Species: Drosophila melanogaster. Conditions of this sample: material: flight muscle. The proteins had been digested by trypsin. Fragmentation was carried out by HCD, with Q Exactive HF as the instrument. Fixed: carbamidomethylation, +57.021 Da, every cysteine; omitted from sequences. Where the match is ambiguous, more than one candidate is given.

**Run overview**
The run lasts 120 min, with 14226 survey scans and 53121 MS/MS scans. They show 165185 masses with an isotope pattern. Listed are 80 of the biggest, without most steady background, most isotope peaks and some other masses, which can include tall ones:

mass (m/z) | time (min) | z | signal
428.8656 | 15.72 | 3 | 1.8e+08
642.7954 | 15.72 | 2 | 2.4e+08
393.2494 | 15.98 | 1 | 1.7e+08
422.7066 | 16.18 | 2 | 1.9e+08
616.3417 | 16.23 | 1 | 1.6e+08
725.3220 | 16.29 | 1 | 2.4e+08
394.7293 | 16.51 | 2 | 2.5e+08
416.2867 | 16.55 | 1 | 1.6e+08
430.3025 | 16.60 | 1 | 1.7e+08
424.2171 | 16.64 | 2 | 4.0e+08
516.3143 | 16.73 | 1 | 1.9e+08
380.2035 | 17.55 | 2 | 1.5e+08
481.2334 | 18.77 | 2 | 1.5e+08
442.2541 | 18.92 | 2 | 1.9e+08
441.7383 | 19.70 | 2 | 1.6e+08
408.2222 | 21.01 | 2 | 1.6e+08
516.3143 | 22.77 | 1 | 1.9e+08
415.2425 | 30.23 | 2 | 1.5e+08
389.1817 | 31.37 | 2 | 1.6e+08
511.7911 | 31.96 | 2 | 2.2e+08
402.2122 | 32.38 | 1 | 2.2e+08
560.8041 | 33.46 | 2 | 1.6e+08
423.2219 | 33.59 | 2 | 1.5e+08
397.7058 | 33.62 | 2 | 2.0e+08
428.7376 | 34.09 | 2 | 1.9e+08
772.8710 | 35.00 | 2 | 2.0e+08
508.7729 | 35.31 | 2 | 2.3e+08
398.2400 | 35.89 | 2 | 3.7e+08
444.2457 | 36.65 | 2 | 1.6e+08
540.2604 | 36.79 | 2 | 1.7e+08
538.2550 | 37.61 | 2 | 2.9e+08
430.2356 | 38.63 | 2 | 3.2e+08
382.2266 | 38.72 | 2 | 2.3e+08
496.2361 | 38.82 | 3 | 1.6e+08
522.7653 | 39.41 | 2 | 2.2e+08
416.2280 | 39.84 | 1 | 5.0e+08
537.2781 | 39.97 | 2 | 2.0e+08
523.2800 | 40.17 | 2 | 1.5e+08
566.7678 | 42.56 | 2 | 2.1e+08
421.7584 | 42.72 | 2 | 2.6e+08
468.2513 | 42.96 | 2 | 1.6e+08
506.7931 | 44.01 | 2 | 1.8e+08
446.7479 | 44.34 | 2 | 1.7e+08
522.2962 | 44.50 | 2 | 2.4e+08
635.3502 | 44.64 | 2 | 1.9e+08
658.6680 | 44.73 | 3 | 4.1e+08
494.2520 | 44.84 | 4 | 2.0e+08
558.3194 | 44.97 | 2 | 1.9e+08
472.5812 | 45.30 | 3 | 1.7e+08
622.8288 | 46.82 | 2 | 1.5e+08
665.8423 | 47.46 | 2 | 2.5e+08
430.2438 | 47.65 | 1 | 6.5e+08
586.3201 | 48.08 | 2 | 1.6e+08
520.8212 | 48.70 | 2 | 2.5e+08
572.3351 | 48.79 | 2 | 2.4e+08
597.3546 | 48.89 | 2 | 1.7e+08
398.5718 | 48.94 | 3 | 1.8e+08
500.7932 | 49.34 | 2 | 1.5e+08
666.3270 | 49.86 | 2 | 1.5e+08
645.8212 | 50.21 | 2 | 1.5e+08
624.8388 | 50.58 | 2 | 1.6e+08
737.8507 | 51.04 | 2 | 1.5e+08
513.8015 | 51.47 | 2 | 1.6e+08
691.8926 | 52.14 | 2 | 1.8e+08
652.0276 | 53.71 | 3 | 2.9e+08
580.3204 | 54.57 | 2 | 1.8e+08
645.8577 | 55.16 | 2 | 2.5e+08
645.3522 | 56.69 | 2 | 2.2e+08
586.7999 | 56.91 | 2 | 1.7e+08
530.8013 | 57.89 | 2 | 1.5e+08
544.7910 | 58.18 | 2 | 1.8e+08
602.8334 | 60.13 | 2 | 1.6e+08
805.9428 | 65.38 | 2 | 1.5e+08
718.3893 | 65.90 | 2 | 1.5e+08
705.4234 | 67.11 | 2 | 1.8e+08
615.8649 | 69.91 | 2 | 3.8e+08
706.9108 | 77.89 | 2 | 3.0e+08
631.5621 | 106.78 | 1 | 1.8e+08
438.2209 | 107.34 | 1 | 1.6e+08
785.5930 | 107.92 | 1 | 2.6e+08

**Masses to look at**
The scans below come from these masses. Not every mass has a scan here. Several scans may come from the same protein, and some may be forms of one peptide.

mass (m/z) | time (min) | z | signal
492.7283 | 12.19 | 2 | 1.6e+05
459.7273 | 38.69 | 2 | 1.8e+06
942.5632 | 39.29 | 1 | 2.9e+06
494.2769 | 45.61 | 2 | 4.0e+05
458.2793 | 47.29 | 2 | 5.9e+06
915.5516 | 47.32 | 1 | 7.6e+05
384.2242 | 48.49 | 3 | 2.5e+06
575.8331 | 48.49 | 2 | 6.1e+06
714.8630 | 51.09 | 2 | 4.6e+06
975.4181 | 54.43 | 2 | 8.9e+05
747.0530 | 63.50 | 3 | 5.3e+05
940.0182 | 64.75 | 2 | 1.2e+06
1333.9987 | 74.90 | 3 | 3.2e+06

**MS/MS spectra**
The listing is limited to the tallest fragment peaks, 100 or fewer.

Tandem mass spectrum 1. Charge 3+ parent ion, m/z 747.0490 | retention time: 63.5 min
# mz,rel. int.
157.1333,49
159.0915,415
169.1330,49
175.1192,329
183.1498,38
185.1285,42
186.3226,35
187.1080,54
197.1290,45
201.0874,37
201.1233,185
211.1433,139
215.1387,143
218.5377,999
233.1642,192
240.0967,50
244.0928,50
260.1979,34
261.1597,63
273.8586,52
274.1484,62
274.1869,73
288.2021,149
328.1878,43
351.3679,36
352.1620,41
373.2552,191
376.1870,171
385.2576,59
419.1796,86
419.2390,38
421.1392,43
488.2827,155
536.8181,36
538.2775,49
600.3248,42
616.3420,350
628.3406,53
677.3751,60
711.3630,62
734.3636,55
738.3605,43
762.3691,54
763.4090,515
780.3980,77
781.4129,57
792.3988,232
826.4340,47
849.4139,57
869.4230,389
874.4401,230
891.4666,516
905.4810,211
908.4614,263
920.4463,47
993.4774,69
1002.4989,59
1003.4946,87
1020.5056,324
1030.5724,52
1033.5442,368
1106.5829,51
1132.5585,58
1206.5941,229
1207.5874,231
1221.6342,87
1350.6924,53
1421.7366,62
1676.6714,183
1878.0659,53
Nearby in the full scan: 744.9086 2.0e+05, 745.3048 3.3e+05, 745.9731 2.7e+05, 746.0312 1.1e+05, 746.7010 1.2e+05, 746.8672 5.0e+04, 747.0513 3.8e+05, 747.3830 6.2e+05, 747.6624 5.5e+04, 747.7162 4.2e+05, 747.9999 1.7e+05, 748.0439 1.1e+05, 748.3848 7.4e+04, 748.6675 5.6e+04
Peptide call: LAQQHVDLQWEQFQDVVR [99%]
From: Nuclear pore complex protein Nup214 (Nup214, Q9W1X4)
Fragment annotation: {"a2": 157.1333, "Imm-W": 159.0915, "y1": 175.1192, "b2": 185.1285, "internal QD": 244.0928, "y2": 274.1869, "internal VDL": 328.1878, "internal HVD": 352.1620, "y3": 373.2552, "y4": 488.2827, "y5": 616.3420, "b6": 677.3751, "y6": 763.4090, "b7": 792.3988, "y7-NH3": 874.4401, "y7": 891.4666, "b8": 905.4810, "y8-H2O": 1002.4989, "y8-NH3": 1003.4946, "y8": 1020.5056, "b9": 1033.5442, "y9": 1206.5941, "y9 isotope": 1207.5874}

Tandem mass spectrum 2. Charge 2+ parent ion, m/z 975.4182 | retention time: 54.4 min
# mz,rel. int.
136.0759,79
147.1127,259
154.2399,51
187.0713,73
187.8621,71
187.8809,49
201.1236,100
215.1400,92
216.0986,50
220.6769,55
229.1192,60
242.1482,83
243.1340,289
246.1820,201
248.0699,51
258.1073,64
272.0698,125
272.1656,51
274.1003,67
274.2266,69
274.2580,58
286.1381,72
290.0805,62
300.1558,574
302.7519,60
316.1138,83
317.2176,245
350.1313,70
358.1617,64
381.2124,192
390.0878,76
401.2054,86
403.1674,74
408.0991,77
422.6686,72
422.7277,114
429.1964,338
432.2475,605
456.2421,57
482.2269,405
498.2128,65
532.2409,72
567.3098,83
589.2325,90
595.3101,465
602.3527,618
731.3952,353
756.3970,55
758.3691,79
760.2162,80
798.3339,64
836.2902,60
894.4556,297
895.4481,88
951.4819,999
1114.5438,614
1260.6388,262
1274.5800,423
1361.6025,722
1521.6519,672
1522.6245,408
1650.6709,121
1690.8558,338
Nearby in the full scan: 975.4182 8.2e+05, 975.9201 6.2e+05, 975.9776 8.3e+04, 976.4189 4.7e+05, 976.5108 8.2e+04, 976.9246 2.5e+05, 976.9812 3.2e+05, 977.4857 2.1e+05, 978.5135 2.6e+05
Peptide call: ADIECSCYGYEGIDAVK [99%]
From: Eukaryotic translation initiation factor 2 subunit 1 (eIF2alpha, P41374)
Fragment annotation: {"Imm-Y": 136.0759, "y1": 147.1127, "b2": 187.0713, "internal DI-CO": 201.1236, "internal IE-CO": 215.1400, "internal DI": 229.1192, "internal IE": 243.1340, "y2": 246.1820, "internal CS": 248.0699, "internal EC-H2O": 272.0698, "a3": 272.1656, "internal GID": 286.1381, "internal EC": 290.0805, "b3": 300.1558, "y3": 317.2176, "internal DIE": 358.1617, "internal CSC-H2O": 390.0878, "a4": 401.2054, "internal IEC": 403.1674, "internal CSC": 408.0991, "b4": 429.1964, "y4": 432.2475, "b5": 589.2325, "y6": 602.3527, "y7": 731.3952, "b7": 836.2902, "y8": 894.4556, "y9": 951.4819, "y10": 1114.5438, "y11": 1274.5800, "y12": 1361.6025, "y13": 1521.6519, "y14": 1650.6709}

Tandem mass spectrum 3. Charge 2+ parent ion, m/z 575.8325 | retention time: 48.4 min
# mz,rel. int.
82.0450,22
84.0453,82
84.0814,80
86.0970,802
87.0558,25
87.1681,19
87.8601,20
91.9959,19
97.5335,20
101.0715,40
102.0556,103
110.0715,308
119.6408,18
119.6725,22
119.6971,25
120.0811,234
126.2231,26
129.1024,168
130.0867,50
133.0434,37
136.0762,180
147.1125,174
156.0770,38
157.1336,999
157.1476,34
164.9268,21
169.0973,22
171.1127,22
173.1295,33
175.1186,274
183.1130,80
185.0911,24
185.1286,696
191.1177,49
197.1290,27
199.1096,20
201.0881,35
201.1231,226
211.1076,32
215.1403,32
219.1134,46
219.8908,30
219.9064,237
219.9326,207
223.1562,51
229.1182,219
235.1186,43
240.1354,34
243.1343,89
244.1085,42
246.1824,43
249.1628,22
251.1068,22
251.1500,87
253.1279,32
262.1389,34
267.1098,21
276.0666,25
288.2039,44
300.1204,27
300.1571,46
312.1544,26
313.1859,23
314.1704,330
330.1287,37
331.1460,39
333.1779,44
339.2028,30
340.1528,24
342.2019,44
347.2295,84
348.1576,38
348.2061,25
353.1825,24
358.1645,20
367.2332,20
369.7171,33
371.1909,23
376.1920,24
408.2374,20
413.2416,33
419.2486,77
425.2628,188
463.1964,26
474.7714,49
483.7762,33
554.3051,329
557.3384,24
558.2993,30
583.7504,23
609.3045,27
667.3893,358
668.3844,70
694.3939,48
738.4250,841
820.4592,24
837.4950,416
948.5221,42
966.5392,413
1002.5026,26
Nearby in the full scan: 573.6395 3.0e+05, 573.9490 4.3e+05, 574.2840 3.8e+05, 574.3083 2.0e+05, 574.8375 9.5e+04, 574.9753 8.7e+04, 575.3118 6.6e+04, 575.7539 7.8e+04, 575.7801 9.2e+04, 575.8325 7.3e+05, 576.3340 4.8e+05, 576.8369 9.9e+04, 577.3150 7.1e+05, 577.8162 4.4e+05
Peptide call: ALEVAIEHIR [99%]
From: Eukaryotic translation initiation factor 2 subunit 1 (eIF2alpha, P41374)
Fragment annotation: {"Imm-E-H2O": 84.0453, "Imm-L/I": 86.0970, "Imm-E": 102.0556, "Imm-H": 110.0715, "a2": 157.1336, "internal VA": 171.1127, "y1": 175.1186, "b2": 185.1286, "internal EV-CO": 201.1231, "internal EV-H2O": 211.1076, "internal LE-CO": 215.1403, "internal HI-CO": 223.1562, "internal EV": 229.1182, "internal LE": 243.1343, "internal HI": 251.1500, "internal EH": 267.1098, "y2": 288.2039, "internal EVA": 300.1571, "b3": 314.1704, "internal LEV": 342.2019, "y6++": 369.7171, "y3-NH3": 408.2374, "b4": 413.2416, "y7++": 419.2486, "y3": 425.2628, "y8-H2O++": 474.7714, "y8++": 483.7762, "y4": 554.3051, "y5": 667.3893, "y6": 738.4250, "y7-NH3": 820.4592, "y7": 837.4950, "y8-H2O": 948.5221, "y8": 966.5392}

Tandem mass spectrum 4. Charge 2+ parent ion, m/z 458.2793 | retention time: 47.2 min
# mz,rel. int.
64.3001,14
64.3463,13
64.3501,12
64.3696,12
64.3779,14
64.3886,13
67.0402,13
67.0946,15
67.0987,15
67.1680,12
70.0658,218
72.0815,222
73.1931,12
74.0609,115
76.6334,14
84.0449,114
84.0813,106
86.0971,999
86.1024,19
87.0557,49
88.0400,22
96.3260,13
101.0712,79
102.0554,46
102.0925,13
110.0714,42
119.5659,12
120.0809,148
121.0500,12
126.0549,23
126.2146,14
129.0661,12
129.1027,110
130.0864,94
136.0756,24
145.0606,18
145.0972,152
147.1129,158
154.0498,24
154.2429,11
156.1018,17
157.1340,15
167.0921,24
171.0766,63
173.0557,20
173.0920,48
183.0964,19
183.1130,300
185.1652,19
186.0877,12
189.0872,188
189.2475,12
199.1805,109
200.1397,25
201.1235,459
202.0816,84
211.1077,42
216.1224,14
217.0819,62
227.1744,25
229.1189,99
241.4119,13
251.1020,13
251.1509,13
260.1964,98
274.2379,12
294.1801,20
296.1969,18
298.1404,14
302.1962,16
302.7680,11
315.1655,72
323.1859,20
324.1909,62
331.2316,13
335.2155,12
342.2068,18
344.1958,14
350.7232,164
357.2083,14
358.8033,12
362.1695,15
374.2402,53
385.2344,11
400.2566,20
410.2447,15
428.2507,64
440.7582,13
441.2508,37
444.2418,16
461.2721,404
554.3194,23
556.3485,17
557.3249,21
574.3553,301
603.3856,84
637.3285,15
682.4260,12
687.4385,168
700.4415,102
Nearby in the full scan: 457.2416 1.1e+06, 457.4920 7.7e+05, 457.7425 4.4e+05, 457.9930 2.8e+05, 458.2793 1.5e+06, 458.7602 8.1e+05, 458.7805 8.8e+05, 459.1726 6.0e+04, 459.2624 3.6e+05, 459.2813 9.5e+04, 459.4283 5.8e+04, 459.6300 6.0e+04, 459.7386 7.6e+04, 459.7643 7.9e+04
Peptide call: EVLLSNIK [99%]
From: Eukaryotic translation initiation factor 2 subunit 1 (eIF2alpha, P41374)
Fragment annotation: {"Imm-V": 72.0815, "Imm-E-H2O": 84.0449, "Imm-K-NH3": 84.0813, "Imm-L/I": 86.0971, "Imm-N": 87.0557, "a1": 102.0554, "y1-H2O": 129.1027, "y1-NH3": 130.0864, "y1": 147.1129, "internal LL-CO": 199.1805, "a2": 201.1235, "internal SN": 202.0816, "b2-H2O": 211.1077, "internal LL": 227.1744, "b2": 229.1189, "y2": 260.1964, "internal LSN": 315.1655, "b3-H2O": 324.1909, "y6-H2O++": 335.2155, "b3": 342.2068, "y3-NH3": 357.2083, "y3": 374.2402, "internal LLSN": 428.2507, "y4-NH3": 444.2418, "y4": 461.2721, "y5-H2O": 556.3485, "y5-NH3": 557.3249, "y5": 574.3553, "y6": 687.4385}

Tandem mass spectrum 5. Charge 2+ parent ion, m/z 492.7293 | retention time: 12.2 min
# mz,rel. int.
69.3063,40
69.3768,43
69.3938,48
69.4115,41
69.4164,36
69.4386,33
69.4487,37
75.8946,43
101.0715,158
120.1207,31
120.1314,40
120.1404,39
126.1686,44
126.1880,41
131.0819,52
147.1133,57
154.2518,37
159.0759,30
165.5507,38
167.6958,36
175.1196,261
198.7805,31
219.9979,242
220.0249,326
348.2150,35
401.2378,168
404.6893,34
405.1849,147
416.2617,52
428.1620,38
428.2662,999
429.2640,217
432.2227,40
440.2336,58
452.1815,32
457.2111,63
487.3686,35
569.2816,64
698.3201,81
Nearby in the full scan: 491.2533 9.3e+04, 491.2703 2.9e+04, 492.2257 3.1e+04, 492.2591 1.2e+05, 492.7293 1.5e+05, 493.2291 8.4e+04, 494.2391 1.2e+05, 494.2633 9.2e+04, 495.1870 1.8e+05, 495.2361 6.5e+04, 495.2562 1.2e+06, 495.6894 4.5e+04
Peptide call: ASQEEQHR [99%]
From: Golgin-245 (Golgin245, Q9W1R3)
Fragment annotation: {"Imm-Q": 101.0715, "a2": 131.0819, "b2": 159.0759, "y1": 175.1196, "y6-H2O++": 404.6893, "y6-NH3++": 405.1849, "y3": 440.2336, "y7++": 457.2111, "y4": 569.2816, "y5": 698.3201}

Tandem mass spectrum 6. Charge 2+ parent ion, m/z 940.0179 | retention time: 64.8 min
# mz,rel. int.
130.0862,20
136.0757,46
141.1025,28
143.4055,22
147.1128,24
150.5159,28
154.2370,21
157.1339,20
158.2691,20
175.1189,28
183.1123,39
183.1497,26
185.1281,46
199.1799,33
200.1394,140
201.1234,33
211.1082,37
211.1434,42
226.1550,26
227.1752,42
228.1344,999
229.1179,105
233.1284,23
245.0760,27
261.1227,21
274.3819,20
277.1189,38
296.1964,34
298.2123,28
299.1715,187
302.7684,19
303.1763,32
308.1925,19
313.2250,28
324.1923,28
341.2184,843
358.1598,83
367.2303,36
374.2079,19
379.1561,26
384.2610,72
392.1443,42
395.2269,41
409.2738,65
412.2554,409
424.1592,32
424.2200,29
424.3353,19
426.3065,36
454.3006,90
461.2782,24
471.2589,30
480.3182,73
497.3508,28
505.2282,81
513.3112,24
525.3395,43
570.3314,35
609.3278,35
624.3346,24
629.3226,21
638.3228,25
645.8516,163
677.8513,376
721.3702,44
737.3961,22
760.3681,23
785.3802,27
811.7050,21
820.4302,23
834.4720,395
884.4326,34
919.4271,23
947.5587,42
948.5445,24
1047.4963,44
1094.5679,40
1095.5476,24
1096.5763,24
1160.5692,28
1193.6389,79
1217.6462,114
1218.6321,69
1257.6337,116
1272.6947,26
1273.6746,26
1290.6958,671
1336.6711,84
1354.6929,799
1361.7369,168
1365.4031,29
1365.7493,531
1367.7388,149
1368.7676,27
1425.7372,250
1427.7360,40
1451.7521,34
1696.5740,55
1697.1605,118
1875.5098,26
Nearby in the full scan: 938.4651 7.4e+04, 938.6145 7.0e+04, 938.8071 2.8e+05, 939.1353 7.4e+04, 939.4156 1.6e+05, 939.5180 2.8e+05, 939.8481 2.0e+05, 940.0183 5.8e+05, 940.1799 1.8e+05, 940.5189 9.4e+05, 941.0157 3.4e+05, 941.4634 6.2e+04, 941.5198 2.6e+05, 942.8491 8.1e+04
Peptide call: INLIAPPLYVM[+15.9949]TTSTTK [99%]
From: Eukaryotic translation initiation factor 2 subunit 1 (eIF2alpha, P41374)
Fragment annotation: {"y1-NH3": 130.0862, "Imm-Y": 136.0757, "y1": 147.1128, "internal IA-CO": 157.1339, "internal PL-CO": 183.1497, "internal IA": 185.1281, "internal LI-CO": 199.1799, "a2": 200.1394, "b2-NH3": 211.1082, "internal PL": 211.1434, "internal LI": 227.1752, "b2": 228.1344, "internal LIA": 298.2123, "a3": 313.2250, "b3-NH3": 324.1923, "b3": 341.2184, "internal PLY": 374.2079, "internal NLIA": 412.2554, "a4": 426.3065, "b4": 454.3006, "internal PPLY": 471.2589, "b5": 525.3395, "internal PPLYV": 570.3314, "y11++": 629.3226, "y6": 638.3228, "y12-CH4SO++": 645.8516, "y12++": 677.8513, "y7-CH4SO": 721.3702, "y7": 785.3802, "y8": 884.4326, "y9": 1047.4963, "y10": 1160.5692, "y11-CH4SO": 1193.6389, "y11": 1257.6337, "y12-CH4SO": 1290.6958, "y12-H2O": 1336.6711, "y12": 1354.6929, "y13-CH4SO": 1361.7369, "y13": 1425.7372}

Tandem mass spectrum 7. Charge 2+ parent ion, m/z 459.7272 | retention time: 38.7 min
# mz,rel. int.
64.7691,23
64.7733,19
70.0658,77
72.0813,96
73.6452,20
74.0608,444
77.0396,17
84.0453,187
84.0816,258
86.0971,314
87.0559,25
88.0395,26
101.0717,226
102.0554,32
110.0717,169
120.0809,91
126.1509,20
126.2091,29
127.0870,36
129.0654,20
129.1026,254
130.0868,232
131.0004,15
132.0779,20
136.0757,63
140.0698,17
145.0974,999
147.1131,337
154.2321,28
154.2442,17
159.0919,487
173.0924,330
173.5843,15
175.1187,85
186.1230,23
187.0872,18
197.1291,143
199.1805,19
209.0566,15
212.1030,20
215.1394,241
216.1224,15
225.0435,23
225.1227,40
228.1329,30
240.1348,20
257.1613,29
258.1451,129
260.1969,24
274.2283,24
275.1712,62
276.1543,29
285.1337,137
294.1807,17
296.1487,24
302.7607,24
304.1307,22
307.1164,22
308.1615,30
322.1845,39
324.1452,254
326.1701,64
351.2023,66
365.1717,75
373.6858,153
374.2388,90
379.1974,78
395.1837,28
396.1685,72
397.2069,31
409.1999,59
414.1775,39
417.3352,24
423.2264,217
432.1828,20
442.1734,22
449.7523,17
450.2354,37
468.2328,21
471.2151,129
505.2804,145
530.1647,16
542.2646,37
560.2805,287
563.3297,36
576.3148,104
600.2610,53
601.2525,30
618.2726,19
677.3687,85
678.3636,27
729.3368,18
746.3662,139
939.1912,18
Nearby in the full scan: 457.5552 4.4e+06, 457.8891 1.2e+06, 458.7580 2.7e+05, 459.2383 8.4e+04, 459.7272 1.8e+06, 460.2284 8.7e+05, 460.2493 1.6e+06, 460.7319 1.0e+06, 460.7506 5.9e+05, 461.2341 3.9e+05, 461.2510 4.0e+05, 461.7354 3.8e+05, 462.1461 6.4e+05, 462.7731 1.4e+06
Peptide call: TAWHFEK [99%]
From: Eukaryotic translation initiation factor 2 subunit 1 (eIF2alpha, P41374)
Fragment annotation: {"a1": 74.0608, "Imm-E-H2O": 84.0453, "Imm-K-NH3": 84.0816, "Imm-E": 102.0554, "Imm-H": 110.0717, "Imm-F": 120.0809, "y1-H2O": 129.1026, "y1-NH3": 130.0868, "a2": 145.0974, "y1": 147.1131, "Imm-W": 159.0919, "b2": 173.0924, "y2-H2O": 258.1451, "y2": 276.1543, "internal HF": 285.1337, "internal WH-CO": 296.1487, "internal WH": 324.1452, "y5-NH3++": 365.1717, "y5++": 373.6858, "internal AWH": 395.1837, "internal HFE-H2O": 396.1685, "y6++": 409.1999, "internal HFE": 414.1775, "y3": 423.2264, "internal WHF": 471.2151, "y4-H2O": 542.2646, "y4": 560.2805, "internal WHFE": 600.2610, "y5-NH3": 729.3368, "y5": 746.3662}
Likely co-fragmented peptide: ELTAMVQK/2 at m/z 460.25, with y2 275.1712, y3 374.2388, y4 505.2804, y5 576.3148, y6 677.3687

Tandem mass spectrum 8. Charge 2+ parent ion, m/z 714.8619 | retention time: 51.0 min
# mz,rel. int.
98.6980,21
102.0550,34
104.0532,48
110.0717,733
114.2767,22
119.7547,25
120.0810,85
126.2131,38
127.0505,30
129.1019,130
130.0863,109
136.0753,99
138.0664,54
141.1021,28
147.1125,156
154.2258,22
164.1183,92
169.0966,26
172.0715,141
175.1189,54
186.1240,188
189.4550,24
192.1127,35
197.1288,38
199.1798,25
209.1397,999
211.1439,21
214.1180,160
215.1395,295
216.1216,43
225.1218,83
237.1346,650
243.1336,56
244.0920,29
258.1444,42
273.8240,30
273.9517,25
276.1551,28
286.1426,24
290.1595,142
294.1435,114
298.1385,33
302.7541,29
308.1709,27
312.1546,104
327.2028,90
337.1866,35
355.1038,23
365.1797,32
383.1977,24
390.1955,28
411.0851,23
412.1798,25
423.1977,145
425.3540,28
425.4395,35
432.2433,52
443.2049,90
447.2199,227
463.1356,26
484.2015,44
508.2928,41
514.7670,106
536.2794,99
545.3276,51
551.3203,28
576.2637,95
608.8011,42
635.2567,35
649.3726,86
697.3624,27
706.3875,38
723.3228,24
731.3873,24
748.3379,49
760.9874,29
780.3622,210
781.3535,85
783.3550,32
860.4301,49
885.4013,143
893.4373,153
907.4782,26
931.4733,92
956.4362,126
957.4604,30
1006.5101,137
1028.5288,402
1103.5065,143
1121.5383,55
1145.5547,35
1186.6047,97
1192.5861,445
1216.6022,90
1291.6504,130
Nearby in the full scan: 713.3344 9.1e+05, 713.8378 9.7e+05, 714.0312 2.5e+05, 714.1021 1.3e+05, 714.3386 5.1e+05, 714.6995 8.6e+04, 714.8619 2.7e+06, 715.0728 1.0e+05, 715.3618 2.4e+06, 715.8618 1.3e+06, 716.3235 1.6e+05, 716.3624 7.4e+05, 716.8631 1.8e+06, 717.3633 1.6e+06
Peptide call: HVADILGFEGNEK [99%]
From: Eukaryotic translation initiation factor 2 subunit 1 (eIF2alpha, P41374)
Fragment annotation: {"Imm-E": 102.0550, "Imm-H": 110.0717, "Imm-F": 120.0810, "y1-H2O": 129.1019, "y1-NH3": 130.0863, "y1": 147.1125, "internal GN": 172.0715, "a2": 209.1397, "b2": 237.1346, "internal NE": 244.0920, "y2-H2O": 258.1444, "y2": 276.1551, "b3-H2O": 290.1595, "b3": 308.1709, "y3": 390.1955, "b4": 423.1977, "y4": 447.2199, "b5": 536.2794, "y5": 576.2637, "b6": 649.3726, "b7": 706.3875, "y6": 723.3228, "y7": 780.3622, "y8": 893.4373, "y9": 1006.5101, "y10": 1121.5383, "y11": 1192.5861, "y12": 1291.6504}

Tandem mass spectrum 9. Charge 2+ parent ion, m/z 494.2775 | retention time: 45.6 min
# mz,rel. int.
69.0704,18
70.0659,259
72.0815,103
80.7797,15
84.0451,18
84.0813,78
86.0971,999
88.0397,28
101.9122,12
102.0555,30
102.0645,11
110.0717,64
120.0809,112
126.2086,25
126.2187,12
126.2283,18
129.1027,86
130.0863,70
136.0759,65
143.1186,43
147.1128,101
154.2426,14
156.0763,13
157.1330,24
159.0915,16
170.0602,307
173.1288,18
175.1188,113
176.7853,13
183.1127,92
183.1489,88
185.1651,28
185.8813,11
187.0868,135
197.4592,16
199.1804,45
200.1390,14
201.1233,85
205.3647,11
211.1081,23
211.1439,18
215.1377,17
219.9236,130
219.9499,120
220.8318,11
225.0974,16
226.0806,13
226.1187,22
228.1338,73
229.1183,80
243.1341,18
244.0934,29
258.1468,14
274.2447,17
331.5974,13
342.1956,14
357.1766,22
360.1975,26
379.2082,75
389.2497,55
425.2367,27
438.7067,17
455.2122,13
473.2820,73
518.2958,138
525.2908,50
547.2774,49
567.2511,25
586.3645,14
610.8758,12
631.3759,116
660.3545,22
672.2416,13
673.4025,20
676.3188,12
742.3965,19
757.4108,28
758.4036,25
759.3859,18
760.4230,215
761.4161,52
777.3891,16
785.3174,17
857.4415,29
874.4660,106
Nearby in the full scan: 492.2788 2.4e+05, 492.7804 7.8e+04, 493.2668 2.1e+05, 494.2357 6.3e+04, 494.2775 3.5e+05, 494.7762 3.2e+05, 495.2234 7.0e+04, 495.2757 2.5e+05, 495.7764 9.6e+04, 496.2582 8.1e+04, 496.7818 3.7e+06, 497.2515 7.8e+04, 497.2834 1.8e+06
Peptide call: INELETLR [99%]
From: Golgin-245 (Golgin245, Q9W1R3)
Fragment annotation: {"Imm-E-H2O": 84.0451, "Imm-L/I": 86.0971, "Imm-E": 102.0555, "y1": 175.1188, "a2": 200.1390, "b2-NH3": 211.1081, "b2": 228.1338, "b3": 357.1766, "y3": 389.2497, "y4": 518.2958, "y5": 631.3759, "y6": 760.4230, "y7-NH3": 857.4415, "y7": 874.4660}

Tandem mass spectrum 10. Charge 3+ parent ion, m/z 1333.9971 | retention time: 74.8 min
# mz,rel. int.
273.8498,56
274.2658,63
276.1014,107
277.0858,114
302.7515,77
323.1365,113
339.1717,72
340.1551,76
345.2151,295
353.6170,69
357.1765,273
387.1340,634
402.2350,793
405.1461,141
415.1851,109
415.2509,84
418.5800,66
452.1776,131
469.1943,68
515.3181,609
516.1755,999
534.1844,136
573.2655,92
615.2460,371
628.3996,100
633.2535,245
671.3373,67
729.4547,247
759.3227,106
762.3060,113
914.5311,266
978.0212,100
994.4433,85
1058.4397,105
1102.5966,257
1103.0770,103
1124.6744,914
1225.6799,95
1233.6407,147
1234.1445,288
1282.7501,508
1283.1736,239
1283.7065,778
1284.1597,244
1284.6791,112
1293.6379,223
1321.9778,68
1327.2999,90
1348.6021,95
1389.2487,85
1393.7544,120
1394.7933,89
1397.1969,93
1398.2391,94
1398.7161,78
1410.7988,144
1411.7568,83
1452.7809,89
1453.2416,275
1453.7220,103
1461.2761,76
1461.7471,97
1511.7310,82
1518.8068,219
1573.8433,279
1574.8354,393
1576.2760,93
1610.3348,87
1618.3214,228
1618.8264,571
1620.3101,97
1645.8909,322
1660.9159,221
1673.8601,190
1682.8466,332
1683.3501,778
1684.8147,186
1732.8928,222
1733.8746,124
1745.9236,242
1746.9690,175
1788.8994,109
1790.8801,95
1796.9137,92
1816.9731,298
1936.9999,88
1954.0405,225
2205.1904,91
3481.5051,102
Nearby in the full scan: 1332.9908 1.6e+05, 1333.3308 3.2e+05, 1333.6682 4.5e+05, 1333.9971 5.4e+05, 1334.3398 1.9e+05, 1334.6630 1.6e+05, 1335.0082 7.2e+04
Peptide call: no reliable match

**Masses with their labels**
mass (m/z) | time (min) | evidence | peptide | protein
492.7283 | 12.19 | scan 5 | ASQEEQHR | Golgin245
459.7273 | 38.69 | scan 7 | TAWHFEK | eIF2alpha
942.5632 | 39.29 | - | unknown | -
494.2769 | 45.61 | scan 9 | INELETLR | Golgin245
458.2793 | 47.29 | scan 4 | EVLLSNIK | eIF2alpha
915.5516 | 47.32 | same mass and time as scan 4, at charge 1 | EVLLSNIK | eIF2alpha
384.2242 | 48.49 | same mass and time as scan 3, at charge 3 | ALEVAIEHIR | eIF2alpha
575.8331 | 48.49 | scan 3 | ALEVAIEHIR | eIF2alpha
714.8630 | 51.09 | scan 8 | HVADILGFEGNEK | eIF2alpha
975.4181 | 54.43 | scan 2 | ADIECSCYGYEGIDAVK | eIF2alpha
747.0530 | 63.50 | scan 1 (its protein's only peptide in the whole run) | LAQQHVDLQWEQFQDVVR | Nup214 (rests on one peptide)
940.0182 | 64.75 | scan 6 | INLIAPPLYVM[+15.9949]TTSTTK | eIF2alpha
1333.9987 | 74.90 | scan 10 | unknown | -

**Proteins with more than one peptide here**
- Scans 2, 3, 4, 6, 7 and 8: 6 peptides of Eukaryotic translation initiation factor 2 subunit 1 (eIF2alpha, P41374). These scans cover residues 113-125, 133-139, 172-179, 191-207, 225-241 and 248-257 of its 341 residues.
- Scans 5 and 9: 2 peptides of Golgin-245 (Golgin245, Q9W1R3). These scans cover residues 702-709 and 1332-1339 of its 1489 residues.